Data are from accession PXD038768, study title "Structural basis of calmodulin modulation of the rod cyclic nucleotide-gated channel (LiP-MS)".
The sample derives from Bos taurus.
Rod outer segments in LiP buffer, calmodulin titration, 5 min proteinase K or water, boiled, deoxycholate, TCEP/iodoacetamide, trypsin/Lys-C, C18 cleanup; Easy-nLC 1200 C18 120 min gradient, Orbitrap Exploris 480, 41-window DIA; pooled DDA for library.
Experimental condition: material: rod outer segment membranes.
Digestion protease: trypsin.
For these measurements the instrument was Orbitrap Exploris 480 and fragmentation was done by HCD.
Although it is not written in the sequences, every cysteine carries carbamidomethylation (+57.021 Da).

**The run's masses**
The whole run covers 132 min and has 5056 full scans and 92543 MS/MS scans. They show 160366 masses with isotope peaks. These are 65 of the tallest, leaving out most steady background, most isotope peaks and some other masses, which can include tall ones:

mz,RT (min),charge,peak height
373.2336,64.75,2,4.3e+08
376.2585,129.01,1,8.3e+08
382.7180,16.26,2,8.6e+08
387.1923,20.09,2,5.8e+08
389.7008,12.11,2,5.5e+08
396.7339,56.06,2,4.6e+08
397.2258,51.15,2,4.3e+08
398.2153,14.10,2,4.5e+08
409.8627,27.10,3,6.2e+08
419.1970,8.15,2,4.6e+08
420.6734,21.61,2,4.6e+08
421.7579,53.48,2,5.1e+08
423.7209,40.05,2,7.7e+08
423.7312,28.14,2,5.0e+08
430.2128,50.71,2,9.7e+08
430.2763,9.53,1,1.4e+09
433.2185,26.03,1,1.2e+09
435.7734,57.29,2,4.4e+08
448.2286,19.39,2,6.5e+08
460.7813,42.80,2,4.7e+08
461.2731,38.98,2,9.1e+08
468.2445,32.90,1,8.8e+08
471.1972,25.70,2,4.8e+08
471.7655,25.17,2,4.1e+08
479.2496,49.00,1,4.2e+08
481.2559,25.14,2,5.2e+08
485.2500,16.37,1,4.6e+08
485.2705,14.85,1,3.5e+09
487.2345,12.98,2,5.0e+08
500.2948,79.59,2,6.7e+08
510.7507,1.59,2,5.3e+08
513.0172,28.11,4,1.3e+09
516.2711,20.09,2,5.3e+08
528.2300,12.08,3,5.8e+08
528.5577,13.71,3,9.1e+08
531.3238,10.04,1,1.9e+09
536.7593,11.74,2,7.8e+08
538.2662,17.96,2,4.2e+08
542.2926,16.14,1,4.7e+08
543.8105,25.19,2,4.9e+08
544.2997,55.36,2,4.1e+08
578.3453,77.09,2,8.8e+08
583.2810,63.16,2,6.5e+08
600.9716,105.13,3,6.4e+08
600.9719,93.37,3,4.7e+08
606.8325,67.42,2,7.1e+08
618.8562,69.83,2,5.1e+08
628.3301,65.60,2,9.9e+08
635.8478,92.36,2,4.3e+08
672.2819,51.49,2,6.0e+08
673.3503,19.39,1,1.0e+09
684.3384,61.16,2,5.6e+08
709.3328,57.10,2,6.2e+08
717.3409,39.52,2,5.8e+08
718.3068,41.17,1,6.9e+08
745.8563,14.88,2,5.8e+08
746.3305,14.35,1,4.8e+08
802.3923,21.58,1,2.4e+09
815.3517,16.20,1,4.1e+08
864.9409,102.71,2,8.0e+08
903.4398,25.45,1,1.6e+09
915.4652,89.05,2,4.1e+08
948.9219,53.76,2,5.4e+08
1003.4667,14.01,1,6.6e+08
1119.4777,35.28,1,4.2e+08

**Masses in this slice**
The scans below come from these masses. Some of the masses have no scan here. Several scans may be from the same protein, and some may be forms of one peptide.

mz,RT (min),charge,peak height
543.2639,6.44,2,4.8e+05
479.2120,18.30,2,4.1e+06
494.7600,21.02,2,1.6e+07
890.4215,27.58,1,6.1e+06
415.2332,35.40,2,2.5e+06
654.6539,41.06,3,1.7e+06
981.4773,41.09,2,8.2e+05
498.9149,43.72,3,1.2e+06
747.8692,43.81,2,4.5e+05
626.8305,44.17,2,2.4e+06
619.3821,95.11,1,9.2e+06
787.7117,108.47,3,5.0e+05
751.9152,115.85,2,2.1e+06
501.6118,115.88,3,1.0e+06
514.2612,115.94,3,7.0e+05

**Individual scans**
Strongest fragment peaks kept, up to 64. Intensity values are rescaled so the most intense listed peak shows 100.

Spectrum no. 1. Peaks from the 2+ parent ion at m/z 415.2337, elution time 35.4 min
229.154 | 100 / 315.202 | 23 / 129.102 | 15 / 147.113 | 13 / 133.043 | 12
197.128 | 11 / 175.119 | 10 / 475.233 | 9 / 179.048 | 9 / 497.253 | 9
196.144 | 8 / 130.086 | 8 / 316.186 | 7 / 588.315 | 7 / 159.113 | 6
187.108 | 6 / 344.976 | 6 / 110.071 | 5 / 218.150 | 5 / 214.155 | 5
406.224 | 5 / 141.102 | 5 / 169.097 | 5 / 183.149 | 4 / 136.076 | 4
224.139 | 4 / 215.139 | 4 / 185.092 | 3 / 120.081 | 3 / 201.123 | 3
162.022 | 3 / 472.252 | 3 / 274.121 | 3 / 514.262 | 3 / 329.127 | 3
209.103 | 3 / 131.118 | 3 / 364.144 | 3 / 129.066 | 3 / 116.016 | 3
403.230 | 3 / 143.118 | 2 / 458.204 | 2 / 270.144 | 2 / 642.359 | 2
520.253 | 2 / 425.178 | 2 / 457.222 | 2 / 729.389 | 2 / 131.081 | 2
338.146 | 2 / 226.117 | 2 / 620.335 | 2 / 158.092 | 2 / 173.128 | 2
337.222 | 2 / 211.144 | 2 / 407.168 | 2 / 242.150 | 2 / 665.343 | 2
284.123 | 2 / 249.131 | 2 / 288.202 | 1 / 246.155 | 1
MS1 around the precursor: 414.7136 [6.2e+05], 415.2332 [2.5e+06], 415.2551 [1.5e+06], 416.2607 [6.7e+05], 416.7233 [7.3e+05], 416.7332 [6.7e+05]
Ions assigned:
129.10	y1-H2O
130.09	y1-NH3
133.04	imm(C(cam))
147.11	y1
201.12	y2-NH3
214.16	a2
218.15	y2
224.14	b2-H2O
242.15	b2
315.20	y3
329.13	internal CPA
337.22	b3-H2O
406.22	precursor-H2O^2
457.22	y4-H2O
458.20	y4-NH3
475.23	y4
497.25	b4-H2O
588.32	y5
665.34	b6-H2O
Shortlist:
1) QLLCPAK - 99%
From: Sodium- and chloride-dependent GABA transporter 2 (SLC6A13, A5PJX7)

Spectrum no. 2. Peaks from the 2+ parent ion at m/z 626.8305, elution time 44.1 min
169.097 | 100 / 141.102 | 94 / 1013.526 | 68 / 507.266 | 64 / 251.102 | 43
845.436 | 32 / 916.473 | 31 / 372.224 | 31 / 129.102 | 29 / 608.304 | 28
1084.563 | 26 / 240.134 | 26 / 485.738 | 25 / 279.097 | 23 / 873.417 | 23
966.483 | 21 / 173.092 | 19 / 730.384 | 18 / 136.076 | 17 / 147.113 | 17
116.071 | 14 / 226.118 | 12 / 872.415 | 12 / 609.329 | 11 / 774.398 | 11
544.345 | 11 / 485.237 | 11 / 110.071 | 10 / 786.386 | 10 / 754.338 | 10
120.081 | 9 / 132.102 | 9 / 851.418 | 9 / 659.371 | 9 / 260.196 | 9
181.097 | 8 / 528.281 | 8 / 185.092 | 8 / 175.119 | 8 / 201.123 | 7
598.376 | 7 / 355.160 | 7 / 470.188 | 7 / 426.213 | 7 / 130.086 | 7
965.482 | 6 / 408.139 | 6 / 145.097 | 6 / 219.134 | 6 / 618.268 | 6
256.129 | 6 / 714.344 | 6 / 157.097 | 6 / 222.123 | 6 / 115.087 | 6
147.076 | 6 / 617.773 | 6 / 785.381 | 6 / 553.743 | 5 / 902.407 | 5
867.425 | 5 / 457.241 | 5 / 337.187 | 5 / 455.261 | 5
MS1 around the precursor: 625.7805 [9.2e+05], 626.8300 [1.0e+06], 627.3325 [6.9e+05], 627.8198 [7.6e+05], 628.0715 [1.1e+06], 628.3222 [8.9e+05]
Ions assigned:
129.10	y1-H2O
130.09	y1-NH3
141.10	a2
147.11	y1
157.10	internal GV
169.10	b2
222.12	b3-H2O
240.13	b3
260.20	y2
337.19	b4
355.16	internal PAAD
470.19	internal PAADD
507.27	y10^2
544.35	y5
659.37	y6
774.40	y7
845.44	y8
916.47	y9
1013.53	y10
1084.56	y11
Shortlist:
1) APAPAADDQGVLK - 99%
From: Metadherin (MTDH, A0A3Q1MQI0)

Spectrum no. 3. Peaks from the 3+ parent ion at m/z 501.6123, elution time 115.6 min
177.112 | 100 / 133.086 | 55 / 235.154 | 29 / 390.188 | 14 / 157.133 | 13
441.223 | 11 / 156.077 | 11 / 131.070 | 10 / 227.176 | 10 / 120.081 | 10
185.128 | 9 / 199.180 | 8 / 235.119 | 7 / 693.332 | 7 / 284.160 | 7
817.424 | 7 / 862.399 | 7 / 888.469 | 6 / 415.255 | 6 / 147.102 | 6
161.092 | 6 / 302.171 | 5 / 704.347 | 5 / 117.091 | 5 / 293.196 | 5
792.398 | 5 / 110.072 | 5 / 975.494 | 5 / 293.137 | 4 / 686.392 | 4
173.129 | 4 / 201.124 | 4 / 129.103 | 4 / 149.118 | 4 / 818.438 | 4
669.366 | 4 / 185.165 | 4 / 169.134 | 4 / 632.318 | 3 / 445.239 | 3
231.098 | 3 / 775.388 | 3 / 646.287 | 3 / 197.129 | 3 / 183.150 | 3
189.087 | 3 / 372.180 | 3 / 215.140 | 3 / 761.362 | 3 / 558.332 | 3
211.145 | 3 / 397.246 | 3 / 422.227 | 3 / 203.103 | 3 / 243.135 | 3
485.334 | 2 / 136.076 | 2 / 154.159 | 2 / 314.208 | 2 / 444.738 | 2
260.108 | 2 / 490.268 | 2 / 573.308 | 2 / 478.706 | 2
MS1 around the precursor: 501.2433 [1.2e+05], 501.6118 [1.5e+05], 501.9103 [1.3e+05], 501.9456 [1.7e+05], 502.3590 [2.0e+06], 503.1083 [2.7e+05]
Ions assigned:
110.07	imm(H)
156.08	y1
161.09	a2
189.09	b2
284.16	b3-H2O
293.14	y2
302.17	b3
372.18	y6-H2O^2
390.19	y3
397.25	b4-H2O
415.26	b4
632.32	y5
761.36	y6
862.40	y7
975.49	y8
Shortlist:
1) TSLLILTELEPHH - 99%
From: Sodium- and chloride-dependent GABA transporter 2 (SLC6A13, A5PJX7)

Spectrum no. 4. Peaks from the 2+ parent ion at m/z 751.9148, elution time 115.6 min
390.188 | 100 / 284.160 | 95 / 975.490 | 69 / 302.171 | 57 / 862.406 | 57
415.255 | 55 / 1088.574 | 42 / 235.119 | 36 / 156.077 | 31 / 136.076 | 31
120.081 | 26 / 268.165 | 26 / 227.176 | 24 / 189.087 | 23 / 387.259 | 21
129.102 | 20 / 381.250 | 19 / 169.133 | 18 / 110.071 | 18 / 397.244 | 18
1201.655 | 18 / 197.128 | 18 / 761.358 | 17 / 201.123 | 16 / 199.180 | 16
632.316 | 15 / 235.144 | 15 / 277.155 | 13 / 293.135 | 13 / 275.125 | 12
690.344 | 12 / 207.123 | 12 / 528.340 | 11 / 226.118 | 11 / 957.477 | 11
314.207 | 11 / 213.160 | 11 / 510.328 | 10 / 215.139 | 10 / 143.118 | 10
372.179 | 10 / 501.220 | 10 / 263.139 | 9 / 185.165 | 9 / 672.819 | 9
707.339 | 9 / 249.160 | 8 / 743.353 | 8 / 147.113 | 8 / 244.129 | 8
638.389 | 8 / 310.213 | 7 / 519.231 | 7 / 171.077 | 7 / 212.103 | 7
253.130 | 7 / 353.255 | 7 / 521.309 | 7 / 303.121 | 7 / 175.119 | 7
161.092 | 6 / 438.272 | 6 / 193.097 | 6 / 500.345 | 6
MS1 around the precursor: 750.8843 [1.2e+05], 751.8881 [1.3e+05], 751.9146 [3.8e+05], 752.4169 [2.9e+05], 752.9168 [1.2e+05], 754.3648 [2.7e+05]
Same neutral mass as scan 3, at another charge and at about the same time. Recurring here: scan 3's b4, y1, y2, y3, y5, y6, y7 and y8.
Ions assigned:
110.07	imm(H)
156.08	y1
161.09	a2
171.08	b2-H2O
189.09	b2
197.13	internal LT-H2O
199.18	internal LL-CO
201.12	internal SL
207.12	internal PH-CO
215.14	internal LT
227.18	internal LL
235.12	internal PH
275.13	y2-H2O
284.16	b3-H2O
293.14	y2
302.17	b3
314.21	internal SLL
372.18	y6-H2O^2
387.26	a4
390.19	y3
397.24	b4-H2O
415.26	b4
500.35	a5
501.22	y4-H2O
510.33	b5-H2O
519.23	y4
528.34	b5
632.32	y5
743.35	y6-H2O
761.36	y6
862.41	y7
957.48	y8-H2O
975.49	y8
1088.57	y9
1201.66	y10
Shortlist:
1) TSLLILTELEPHH - 99%
From: Sodium- and chloride-dependent GABA transporter 2 (SLC6A13, A5PJX7)

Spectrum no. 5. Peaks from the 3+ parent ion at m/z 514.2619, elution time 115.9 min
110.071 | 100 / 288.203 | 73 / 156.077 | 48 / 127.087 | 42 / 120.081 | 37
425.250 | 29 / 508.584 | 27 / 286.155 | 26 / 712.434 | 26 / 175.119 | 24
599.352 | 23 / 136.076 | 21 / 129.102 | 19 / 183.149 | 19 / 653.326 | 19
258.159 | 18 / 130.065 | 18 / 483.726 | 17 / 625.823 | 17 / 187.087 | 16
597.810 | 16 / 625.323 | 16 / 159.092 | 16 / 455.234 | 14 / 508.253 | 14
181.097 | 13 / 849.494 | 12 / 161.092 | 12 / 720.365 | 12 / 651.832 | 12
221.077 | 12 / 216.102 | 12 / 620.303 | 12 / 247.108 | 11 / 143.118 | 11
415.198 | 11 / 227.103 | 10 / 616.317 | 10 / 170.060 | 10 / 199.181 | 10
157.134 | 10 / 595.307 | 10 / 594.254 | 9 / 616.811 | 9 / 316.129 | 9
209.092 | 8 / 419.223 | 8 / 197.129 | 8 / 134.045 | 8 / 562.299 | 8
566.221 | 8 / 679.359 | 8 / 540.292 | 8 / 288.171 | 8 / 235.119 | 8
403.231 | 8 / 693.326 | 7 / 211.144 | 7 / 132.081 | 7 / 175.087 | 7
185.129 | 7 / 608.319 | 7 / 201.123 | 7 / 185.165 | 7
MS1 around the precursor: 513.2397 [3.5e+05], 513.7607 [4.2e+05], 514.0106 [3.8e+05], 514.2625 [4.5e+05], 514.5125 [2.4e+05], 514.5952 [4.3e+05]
Ions assigned: no ion series assigned
Shortlist: unidentified

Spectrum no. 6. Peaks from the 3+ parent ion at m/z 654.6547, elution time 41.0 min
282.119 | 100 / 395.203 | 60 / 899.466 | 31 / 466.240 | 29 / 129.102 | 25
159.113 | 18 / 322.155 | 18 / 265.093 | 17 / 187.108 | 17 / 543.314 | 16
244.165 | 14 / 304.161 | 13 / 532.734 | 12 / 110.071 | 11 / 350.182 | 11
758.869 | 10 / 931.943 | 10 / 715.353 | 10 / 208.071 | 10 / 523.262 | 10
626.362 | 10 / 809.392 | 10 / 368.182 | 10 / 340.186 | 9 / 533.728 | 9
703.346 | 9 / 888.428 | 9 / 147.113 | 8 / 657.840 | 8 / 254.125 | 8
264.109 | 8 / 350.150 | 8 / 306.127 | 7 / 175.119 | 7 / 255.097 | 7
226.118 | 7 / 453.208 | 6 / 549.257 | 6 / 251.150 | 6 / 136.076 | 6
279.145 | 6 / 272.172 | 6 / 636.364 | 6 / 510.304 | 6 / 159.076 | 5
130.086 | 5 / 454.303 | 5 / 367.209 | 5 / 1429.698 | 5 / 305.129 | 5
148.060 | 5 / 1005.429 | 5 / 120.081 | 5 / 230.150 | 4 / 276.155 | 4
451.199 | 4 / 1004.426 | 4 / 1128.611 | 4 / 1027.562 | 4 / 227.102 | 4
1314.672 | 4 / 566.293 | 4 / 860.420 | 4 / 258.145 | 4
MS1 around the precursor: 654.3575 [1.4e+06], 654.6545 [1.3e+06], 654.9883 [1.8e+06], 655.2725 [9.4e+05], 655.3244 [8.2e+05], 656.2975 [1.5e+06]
Ions assigned:
129.10	y1-H2O
130.09	y1-NH3
147.11	y1
159.11	a2
187.11	b2
226.12	b3-H2O
258.15	y2-H2O
276.16	y2
543.31	y5
657.84	y12^2
703.35	y6
715.35	y13^2
758.87	y14^2
809.39	y15^2
888.43	y17^2
899.47	y8
931.94	y18^2
1027.56	y9
1128.61	y10
1314.67	y12
1429.70	y13
Shortlist:
1) VSGTTSN[+0.9840]GETKPVCPGLEK - 99%
From: Sodium- and chloride-dependent GABA transporter 2 (SLC6A13, A5PJX7)

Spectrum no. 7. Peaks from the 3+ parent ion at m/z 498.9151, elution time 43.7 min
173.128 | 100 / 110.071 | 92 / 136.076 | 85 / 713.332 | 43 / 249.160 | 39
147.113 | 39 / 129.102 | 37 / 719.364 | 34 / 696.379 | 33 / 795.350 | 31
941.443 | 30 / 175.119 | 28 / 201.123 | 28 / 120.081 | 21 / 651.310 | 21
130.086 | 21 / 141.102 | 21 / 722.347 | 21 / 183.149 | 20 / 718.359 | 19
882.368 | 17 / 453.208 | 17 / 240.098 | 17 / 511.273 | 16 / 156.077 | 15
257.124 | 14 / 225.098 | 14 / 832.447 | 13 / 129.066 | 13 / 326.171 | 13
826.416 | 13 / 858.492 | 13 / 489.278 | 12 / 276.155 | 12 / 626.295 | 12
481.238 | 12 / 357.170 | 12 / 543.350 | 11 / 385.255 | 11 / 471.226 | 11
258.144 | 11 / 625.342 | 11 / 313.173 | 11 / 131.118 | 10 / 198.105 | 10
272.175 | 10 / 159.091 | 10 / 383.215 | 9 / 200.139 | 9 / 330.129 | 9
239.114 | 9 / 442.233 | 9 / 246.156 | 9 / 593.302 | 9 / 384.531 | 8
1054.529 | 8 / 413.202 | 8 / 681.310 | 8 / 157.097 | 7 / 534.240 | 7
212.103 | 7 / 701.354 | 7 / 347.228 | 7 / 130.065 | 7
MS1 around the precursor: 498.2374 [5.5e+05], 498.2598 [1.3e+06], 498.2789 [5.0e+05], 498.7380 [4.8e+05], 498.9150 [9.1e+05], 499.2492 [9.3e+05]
Ions assigned:
110.07	imm(H)
175.12	y1
239.11	b2-H2O
240.10	b2-NH3
246.16	y2
257.12	b2
326.17	internal PID
357.17	y6^2
383.22	y3
384.53	y10^3
413.20	internal SPID
471.23	y8^2
511.27	y4
626.30	y5
651.31	b6-H2O
713.33	y6
826.42	y7
941.44	y8
1054.53	y9
Shortlist:
1) QQSPIDISDQHAR - 99%
From: Receptor-type tyrosine-protein phosphatase gamma (PTPRG, G3MXS7)

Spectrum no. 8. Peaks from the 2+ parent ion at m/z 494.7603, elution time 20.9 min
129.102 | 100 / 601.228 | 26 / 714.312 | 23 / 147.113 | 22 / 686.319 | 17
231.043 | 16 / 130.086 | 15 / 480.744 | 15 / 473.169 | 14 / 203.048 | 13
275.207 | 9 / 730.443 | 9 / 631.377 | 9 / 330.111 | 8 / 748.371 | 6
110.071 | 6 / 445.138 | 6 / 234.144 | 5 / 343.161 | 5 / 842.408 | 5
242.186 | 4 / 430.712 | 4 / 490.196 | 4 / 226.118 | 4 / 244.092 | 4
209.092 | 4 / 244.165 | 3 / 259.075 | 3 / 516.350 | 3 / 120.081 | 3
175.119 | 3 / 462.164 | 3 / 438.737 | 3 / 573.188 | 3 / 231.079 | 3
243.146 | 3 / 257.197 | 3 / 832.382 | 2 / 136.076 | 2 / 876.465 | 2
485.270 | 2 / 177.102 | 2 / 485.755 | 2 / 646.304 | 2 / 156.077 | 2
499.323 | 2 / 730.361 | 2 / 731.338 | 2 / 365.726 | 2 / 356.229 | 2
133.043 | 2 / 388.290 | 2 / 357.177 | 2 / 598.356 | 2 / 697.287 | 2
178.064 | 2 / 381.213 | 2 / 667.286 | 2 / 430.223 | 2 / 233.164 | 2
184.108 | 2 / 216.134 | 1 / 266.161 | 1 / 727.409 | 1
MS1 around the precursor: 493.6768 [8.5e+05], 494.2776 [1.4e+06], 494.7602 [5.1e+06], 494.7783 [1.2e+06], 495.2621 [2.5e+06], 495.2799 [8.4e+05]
Ions assigned: no ion series assigned
Shortlist: unidentified

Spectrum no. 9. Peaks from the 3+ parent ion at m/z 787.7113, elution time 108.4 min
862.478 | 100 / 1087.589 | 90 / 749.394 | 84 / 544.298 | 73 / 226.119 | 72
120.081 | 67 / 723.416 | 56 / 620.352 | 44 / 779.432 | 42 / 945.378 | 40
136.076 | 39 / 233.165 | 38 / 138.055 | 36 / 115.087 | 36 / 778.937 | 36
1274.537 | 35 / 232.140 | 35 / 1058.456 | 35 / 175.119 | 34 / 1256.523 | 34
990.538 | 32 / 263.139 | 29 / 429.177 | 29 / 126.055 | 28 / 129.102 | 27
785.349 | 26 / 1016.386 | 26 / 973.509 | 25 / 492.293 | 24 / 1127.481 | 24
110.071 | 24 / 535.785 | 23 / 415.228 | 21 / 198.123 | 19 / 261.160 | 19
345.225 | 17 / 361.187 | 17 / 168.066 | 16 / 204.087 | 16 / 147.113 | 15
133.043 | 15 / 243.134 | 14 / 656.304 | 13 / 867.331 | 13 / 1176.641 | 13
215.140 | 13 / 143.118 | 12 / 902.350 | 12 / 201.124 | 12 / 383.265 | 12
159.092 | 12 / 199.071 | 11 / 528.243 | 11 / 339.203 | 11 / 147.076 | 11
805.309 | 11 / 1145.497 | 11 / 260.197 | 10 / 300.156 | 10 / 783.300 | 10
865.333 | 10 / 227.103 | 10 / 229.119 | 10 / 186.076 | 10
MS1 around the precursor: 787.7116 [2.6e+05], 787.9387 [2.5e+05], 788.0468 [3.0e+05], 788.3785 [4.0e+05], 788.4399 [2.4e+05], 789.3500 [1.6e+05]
Ions assigned:
110.07	imm(H)
120.08	imm(F)
133.04	imm(C(cam))
175.12	y1
198.12	internal PQ-CO
201.12	internal LS
215.14	internal LE-CO
226.12	internal PQ
227.10	internal EP
232.14	y2
233.17	a2
243.13	internal LE
261.16	b2
339.20	internal PQL
345.23	y3
492.29	y4
535.79	y9-NH3^2
544.30	y9^2
620.35	y5
656.30	b5
749.39	y6
785.35	b6
862.48	y7
945.38	b7
973.51	y8-NH3
990.54	y8
1058.46	b8
1087.59	y9
1127.48	b9-H2O
1145.50	b9
1256.52	b10-H2O
1274.54	b10
Shortlist:
1) FLEEHECLSEPQLEQFLGR - 99%
From: Potassium channel subfamily K member 1 (KCNK1, Q0P5A0)

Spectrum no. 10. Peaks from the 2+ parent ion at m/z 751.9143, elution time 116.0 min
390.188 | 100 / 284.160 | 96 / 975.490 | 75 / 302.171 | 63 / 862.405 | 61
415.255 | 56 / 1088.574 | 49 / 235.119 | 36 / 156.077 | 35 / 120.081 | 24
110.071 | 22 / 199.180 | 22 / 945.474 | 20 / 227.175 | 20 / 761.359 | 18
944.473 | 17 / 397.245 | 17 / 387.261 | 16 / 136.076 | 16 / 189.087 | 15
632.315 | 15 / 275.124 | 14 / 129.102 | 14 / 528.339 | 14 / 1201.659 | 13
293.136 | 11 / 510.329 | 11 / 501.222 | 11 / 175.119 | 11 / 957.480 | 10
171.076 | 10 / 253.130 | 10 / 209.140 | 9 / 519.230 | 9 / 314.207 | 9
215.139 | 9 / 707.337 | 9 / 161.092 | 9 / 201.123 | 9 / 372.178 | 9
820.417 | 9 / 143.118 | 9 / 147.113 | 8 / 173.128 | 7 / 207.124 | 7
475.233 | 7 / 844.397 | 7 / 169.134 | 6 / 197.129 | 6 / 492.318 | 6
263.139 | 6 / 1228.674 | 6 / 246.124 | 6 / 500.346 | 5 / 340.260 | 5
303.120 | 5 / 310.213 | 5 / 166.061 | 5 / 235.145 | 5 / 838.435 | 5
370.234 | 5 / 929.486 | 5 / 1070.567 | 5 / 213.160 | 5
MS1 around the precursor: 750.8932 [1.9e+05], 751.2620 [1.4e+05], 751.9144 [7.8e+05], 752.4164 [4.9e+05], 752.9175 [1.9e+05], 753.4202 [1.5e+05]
The same precursor as scan 4 and at about the same time. The peaks in common include that scan's y3, y4, y5, y6, y7, y8, y9 and y10.
Ions assigned:
110.07	imm(H)
156.08	y1
161.09	a2
171.08	b2-H2O
173.13	internal SL-CO
189.09	b2
197.13	internal LT-H2O
199.18	internal LL-CO
201.12	internal SL
207.12	internal PH-CO
215.14	internal LT
227.18	internal LL
235.12	internal PH
275.12	y2-H2O
284.16	b3-H2O
293.14	y2
302.17	b3
314.21	internal SLL
340.26	internal LLI
372.18	y6-H2O^2
387.26	a4
390.19	y3
397.25	b4-H2O
415.26	b4
500.35	a5
501.22	y4-H2O
510.33	b5-H2O
519.23	y4
528.34	b5
632.32	y5
761.36	y6
844.40	y7-H2O
862.41	y7
957.48	y8-H2O
975.49	y8
1070.57	y9-H2O
1088.57	y9
1201.66	y10
Shortlist:
1) TSLLILTELEPHH - 99%
From: Sodium- and chloride-dependent GABA transporter 2 (SLC6A13, A5PJX7)

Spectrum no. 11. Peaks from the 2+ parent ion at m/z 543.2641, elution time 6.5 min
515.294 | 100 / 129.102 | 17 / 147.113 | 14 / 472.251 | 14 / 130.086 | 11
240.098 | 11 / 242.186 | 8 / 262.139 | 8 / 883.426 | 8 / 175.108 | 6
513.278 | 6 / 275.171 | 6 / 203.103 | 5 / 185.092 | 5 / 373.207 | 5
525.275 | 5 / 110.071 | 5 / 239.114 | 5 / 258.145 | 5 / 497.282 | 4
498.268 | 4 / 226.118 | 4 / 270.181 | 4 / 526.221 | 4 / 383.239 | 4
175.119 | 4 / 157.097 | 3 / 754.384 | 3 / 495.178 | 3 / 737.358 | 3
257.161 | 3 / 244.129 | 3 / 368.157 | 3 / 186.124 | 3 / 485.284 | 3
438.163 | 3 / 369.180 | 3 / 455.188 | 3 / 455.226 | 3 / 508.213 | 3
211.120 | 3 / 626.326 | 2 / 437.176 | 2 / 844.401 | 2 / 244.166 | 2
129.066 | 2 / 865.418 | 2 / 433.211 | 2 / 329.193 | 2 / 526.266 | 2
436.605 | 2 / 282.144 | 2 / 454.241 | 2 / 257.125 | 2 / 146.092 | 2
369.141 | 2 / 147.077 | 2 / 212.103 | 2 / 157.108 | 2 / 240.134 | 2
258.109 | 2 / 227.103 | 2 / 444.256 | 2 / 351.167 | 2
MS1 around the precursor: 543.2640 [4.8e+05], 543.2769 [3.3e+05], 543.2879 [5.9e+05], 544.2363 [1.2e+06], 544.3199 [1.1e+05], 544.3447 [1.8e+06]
Ions assigned:
110.07	imm(H)
129.10	y1-H2O
130.09	y1-NH3
147.11	y1
175.11	a2
185.09	b2-H2O
203.10	b2
369.18	y6-NH3^2
383.24	y3
433.21	y7-H2O^2
498.27	y4
626.33	y5
737.36	y6-NH3
754.38	y6
865.42	y7-H2O
883.43	y7
Shortlist:
1) TTEQQDHVK - 99%
From: Receptor-type tyrosine-protein phosphatase gamma (PTPRG, G3MXS7)

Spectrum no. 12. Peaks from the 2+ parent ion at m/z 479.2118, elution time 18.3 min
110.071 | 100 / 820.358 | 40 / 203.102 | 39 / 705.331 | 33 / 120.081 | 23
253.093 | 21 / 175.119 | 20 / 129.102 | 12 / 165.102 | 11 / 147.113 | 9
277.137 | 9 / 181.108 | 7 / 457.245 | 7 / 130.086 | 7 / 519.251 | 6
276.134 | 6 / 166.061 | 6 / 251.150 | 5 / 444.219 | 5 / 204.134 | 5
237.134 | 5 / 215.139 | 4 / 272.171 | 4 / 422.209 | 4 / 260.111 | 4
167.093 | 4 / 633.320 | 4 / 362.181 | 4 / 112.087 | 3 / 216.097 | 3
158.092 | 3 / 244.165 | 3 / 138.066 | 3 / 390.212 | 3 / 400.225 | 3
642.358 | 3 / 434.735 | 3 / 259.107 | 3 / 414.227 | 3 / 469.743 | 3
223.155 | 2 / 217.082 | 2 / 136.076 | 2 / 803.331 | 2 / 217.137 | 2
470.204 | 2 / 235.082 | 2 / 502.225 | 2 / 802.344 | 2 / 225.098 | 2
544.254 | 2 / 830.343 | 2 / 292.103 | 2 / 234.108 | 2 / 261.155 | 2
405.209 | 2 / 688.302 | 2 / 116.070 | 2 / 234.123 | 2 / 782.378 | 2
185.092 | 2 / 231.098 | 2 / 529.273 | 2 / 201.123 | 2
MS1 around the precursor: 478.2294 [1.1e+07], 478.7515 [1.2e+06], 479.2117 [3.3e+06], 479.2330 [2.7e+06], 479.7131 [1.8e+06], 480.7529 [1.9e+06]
Ions assigned:
110.07	imm(H)
112.09	imm(R-NH3)
158.09	y1-NH3
175.12	y1
203.10	internal TE-CO
216.10	internal NT
225.10	a2
231.10	internal TE
235.08	b2-H2O
253.09	b2
405.21	y3
470.20	precursor-H2O^2
502.23	y4-NH3
519.25	y4
688.30	y5-NH3
705.33	y5
802.34	y6-H2O
803.33	y6-NH3
820.36	y6
Shortlist:
1) HDWNTER - 99%
From: Sodium- and chloride-dependent GABA transporter 2 (SLC6A13, A5PJX7)

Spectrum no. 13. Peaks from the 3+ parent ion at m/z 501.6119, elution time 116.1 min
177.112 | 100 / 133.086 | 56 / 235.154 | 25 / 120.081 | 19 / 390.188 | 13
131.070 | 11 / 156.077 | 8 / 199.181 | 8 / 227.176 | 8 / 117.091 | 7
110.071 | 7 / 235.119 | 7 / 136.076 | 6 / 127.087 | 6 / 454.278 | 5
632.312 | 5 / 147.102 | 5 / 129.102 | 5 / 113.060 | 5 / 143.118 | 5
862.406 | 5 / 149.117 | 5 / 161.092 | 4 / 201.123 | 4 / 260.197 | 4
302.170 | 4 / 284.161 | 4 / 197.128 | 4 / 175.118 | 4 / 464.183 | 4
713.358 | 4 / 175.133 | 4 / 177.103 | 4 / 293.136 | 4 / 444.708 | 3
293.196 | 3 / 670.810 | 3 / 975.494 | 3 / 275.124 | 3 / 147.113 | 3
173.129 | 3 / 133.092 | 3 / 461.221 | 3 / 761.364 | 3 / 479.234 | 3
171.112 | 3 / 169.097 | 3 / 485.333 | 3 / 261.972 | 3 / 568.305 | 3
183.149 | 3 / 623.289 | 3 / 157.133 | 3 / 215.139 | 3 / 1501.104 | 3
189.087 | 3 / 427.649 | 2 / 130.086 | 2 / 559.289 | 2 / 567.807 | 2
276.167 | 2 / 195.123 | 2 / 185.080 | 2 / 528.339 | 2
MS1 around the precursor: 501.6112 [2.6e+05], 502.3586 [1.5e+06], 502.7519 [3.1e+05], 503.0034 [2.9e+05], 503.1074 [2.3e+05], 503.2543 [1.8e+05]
The same neutral mass as scan 10, at another charge and at about the same time. Shared peaks include that scan's b5, y1, y2, y3, y5, y6, y7 and y8.
Ions assigned:
110.07	imm(H)
156.08	y1
161.09	a2
189.09	b2
275.12	y2-H2O
284.16	b3-H2O
293.14	y2
302.17	b3
390.19	y3
528.34	b5
632.31	y5
761.36	y6
862.41	y7
975.49	y8
Shortlist:
1) TSLLILTELEPHH - 99%
From: Sodium- and chloride-dependent GABA transporter 2 (SLC6A13, A5PJX7)

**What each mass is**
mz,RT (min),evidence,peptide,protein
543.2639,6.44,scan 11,TTEQQDHVK,PTPRG
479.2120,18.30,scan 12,HDWNTER,SLC6A13
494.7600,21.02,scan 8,unknown,-
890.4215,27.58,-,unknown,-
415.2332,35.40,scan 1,QLLCPAK,SLC6A13
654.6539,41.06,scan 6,VSGTTSN[+0.9840]GETKPVCPGLEK,SLC6A13
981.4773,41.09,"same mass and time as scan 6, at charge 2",VSGTTSN[+0.9840]GETKPVCPGLEK,SLC6A13
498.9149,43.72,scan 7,QQSPIDISDQHAR,PTPRG
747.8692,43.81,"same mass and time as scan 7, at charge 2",QQSPIDISDQHAR,PTPRG
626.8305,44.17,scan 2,APAPAADDQGVLK,MTDH
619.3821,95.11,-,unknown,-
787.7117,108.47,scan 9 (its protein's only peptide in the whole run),FLEEHECLSEPQLEQFLGR,KCNK1 (rests on one peptide)
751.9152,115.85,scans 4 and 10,TSLLILTELEPHH,SLC6A13
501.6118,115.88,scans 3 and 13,TSLLILTELEPHH,SLC6A13
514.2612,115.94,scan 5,unknown,-

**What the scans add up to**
- Scans 1, 3, 4, 6, 10, 12 and 13: 4 peptides of Sodium- and chloride-dependent GABA transporter 2 (SLC6A13, A5PJX7). These scans cover residues 5-23, 155-161, 566-572 and 590-602 of its 602 residues.
- Scans 7 and 11: 2 peptides of Receptor-type tyrosine-protein phosphatase gamma (PTPRG, G3MXS7). These scans cover residues 84-96 and 291-299 of its 1442 residues.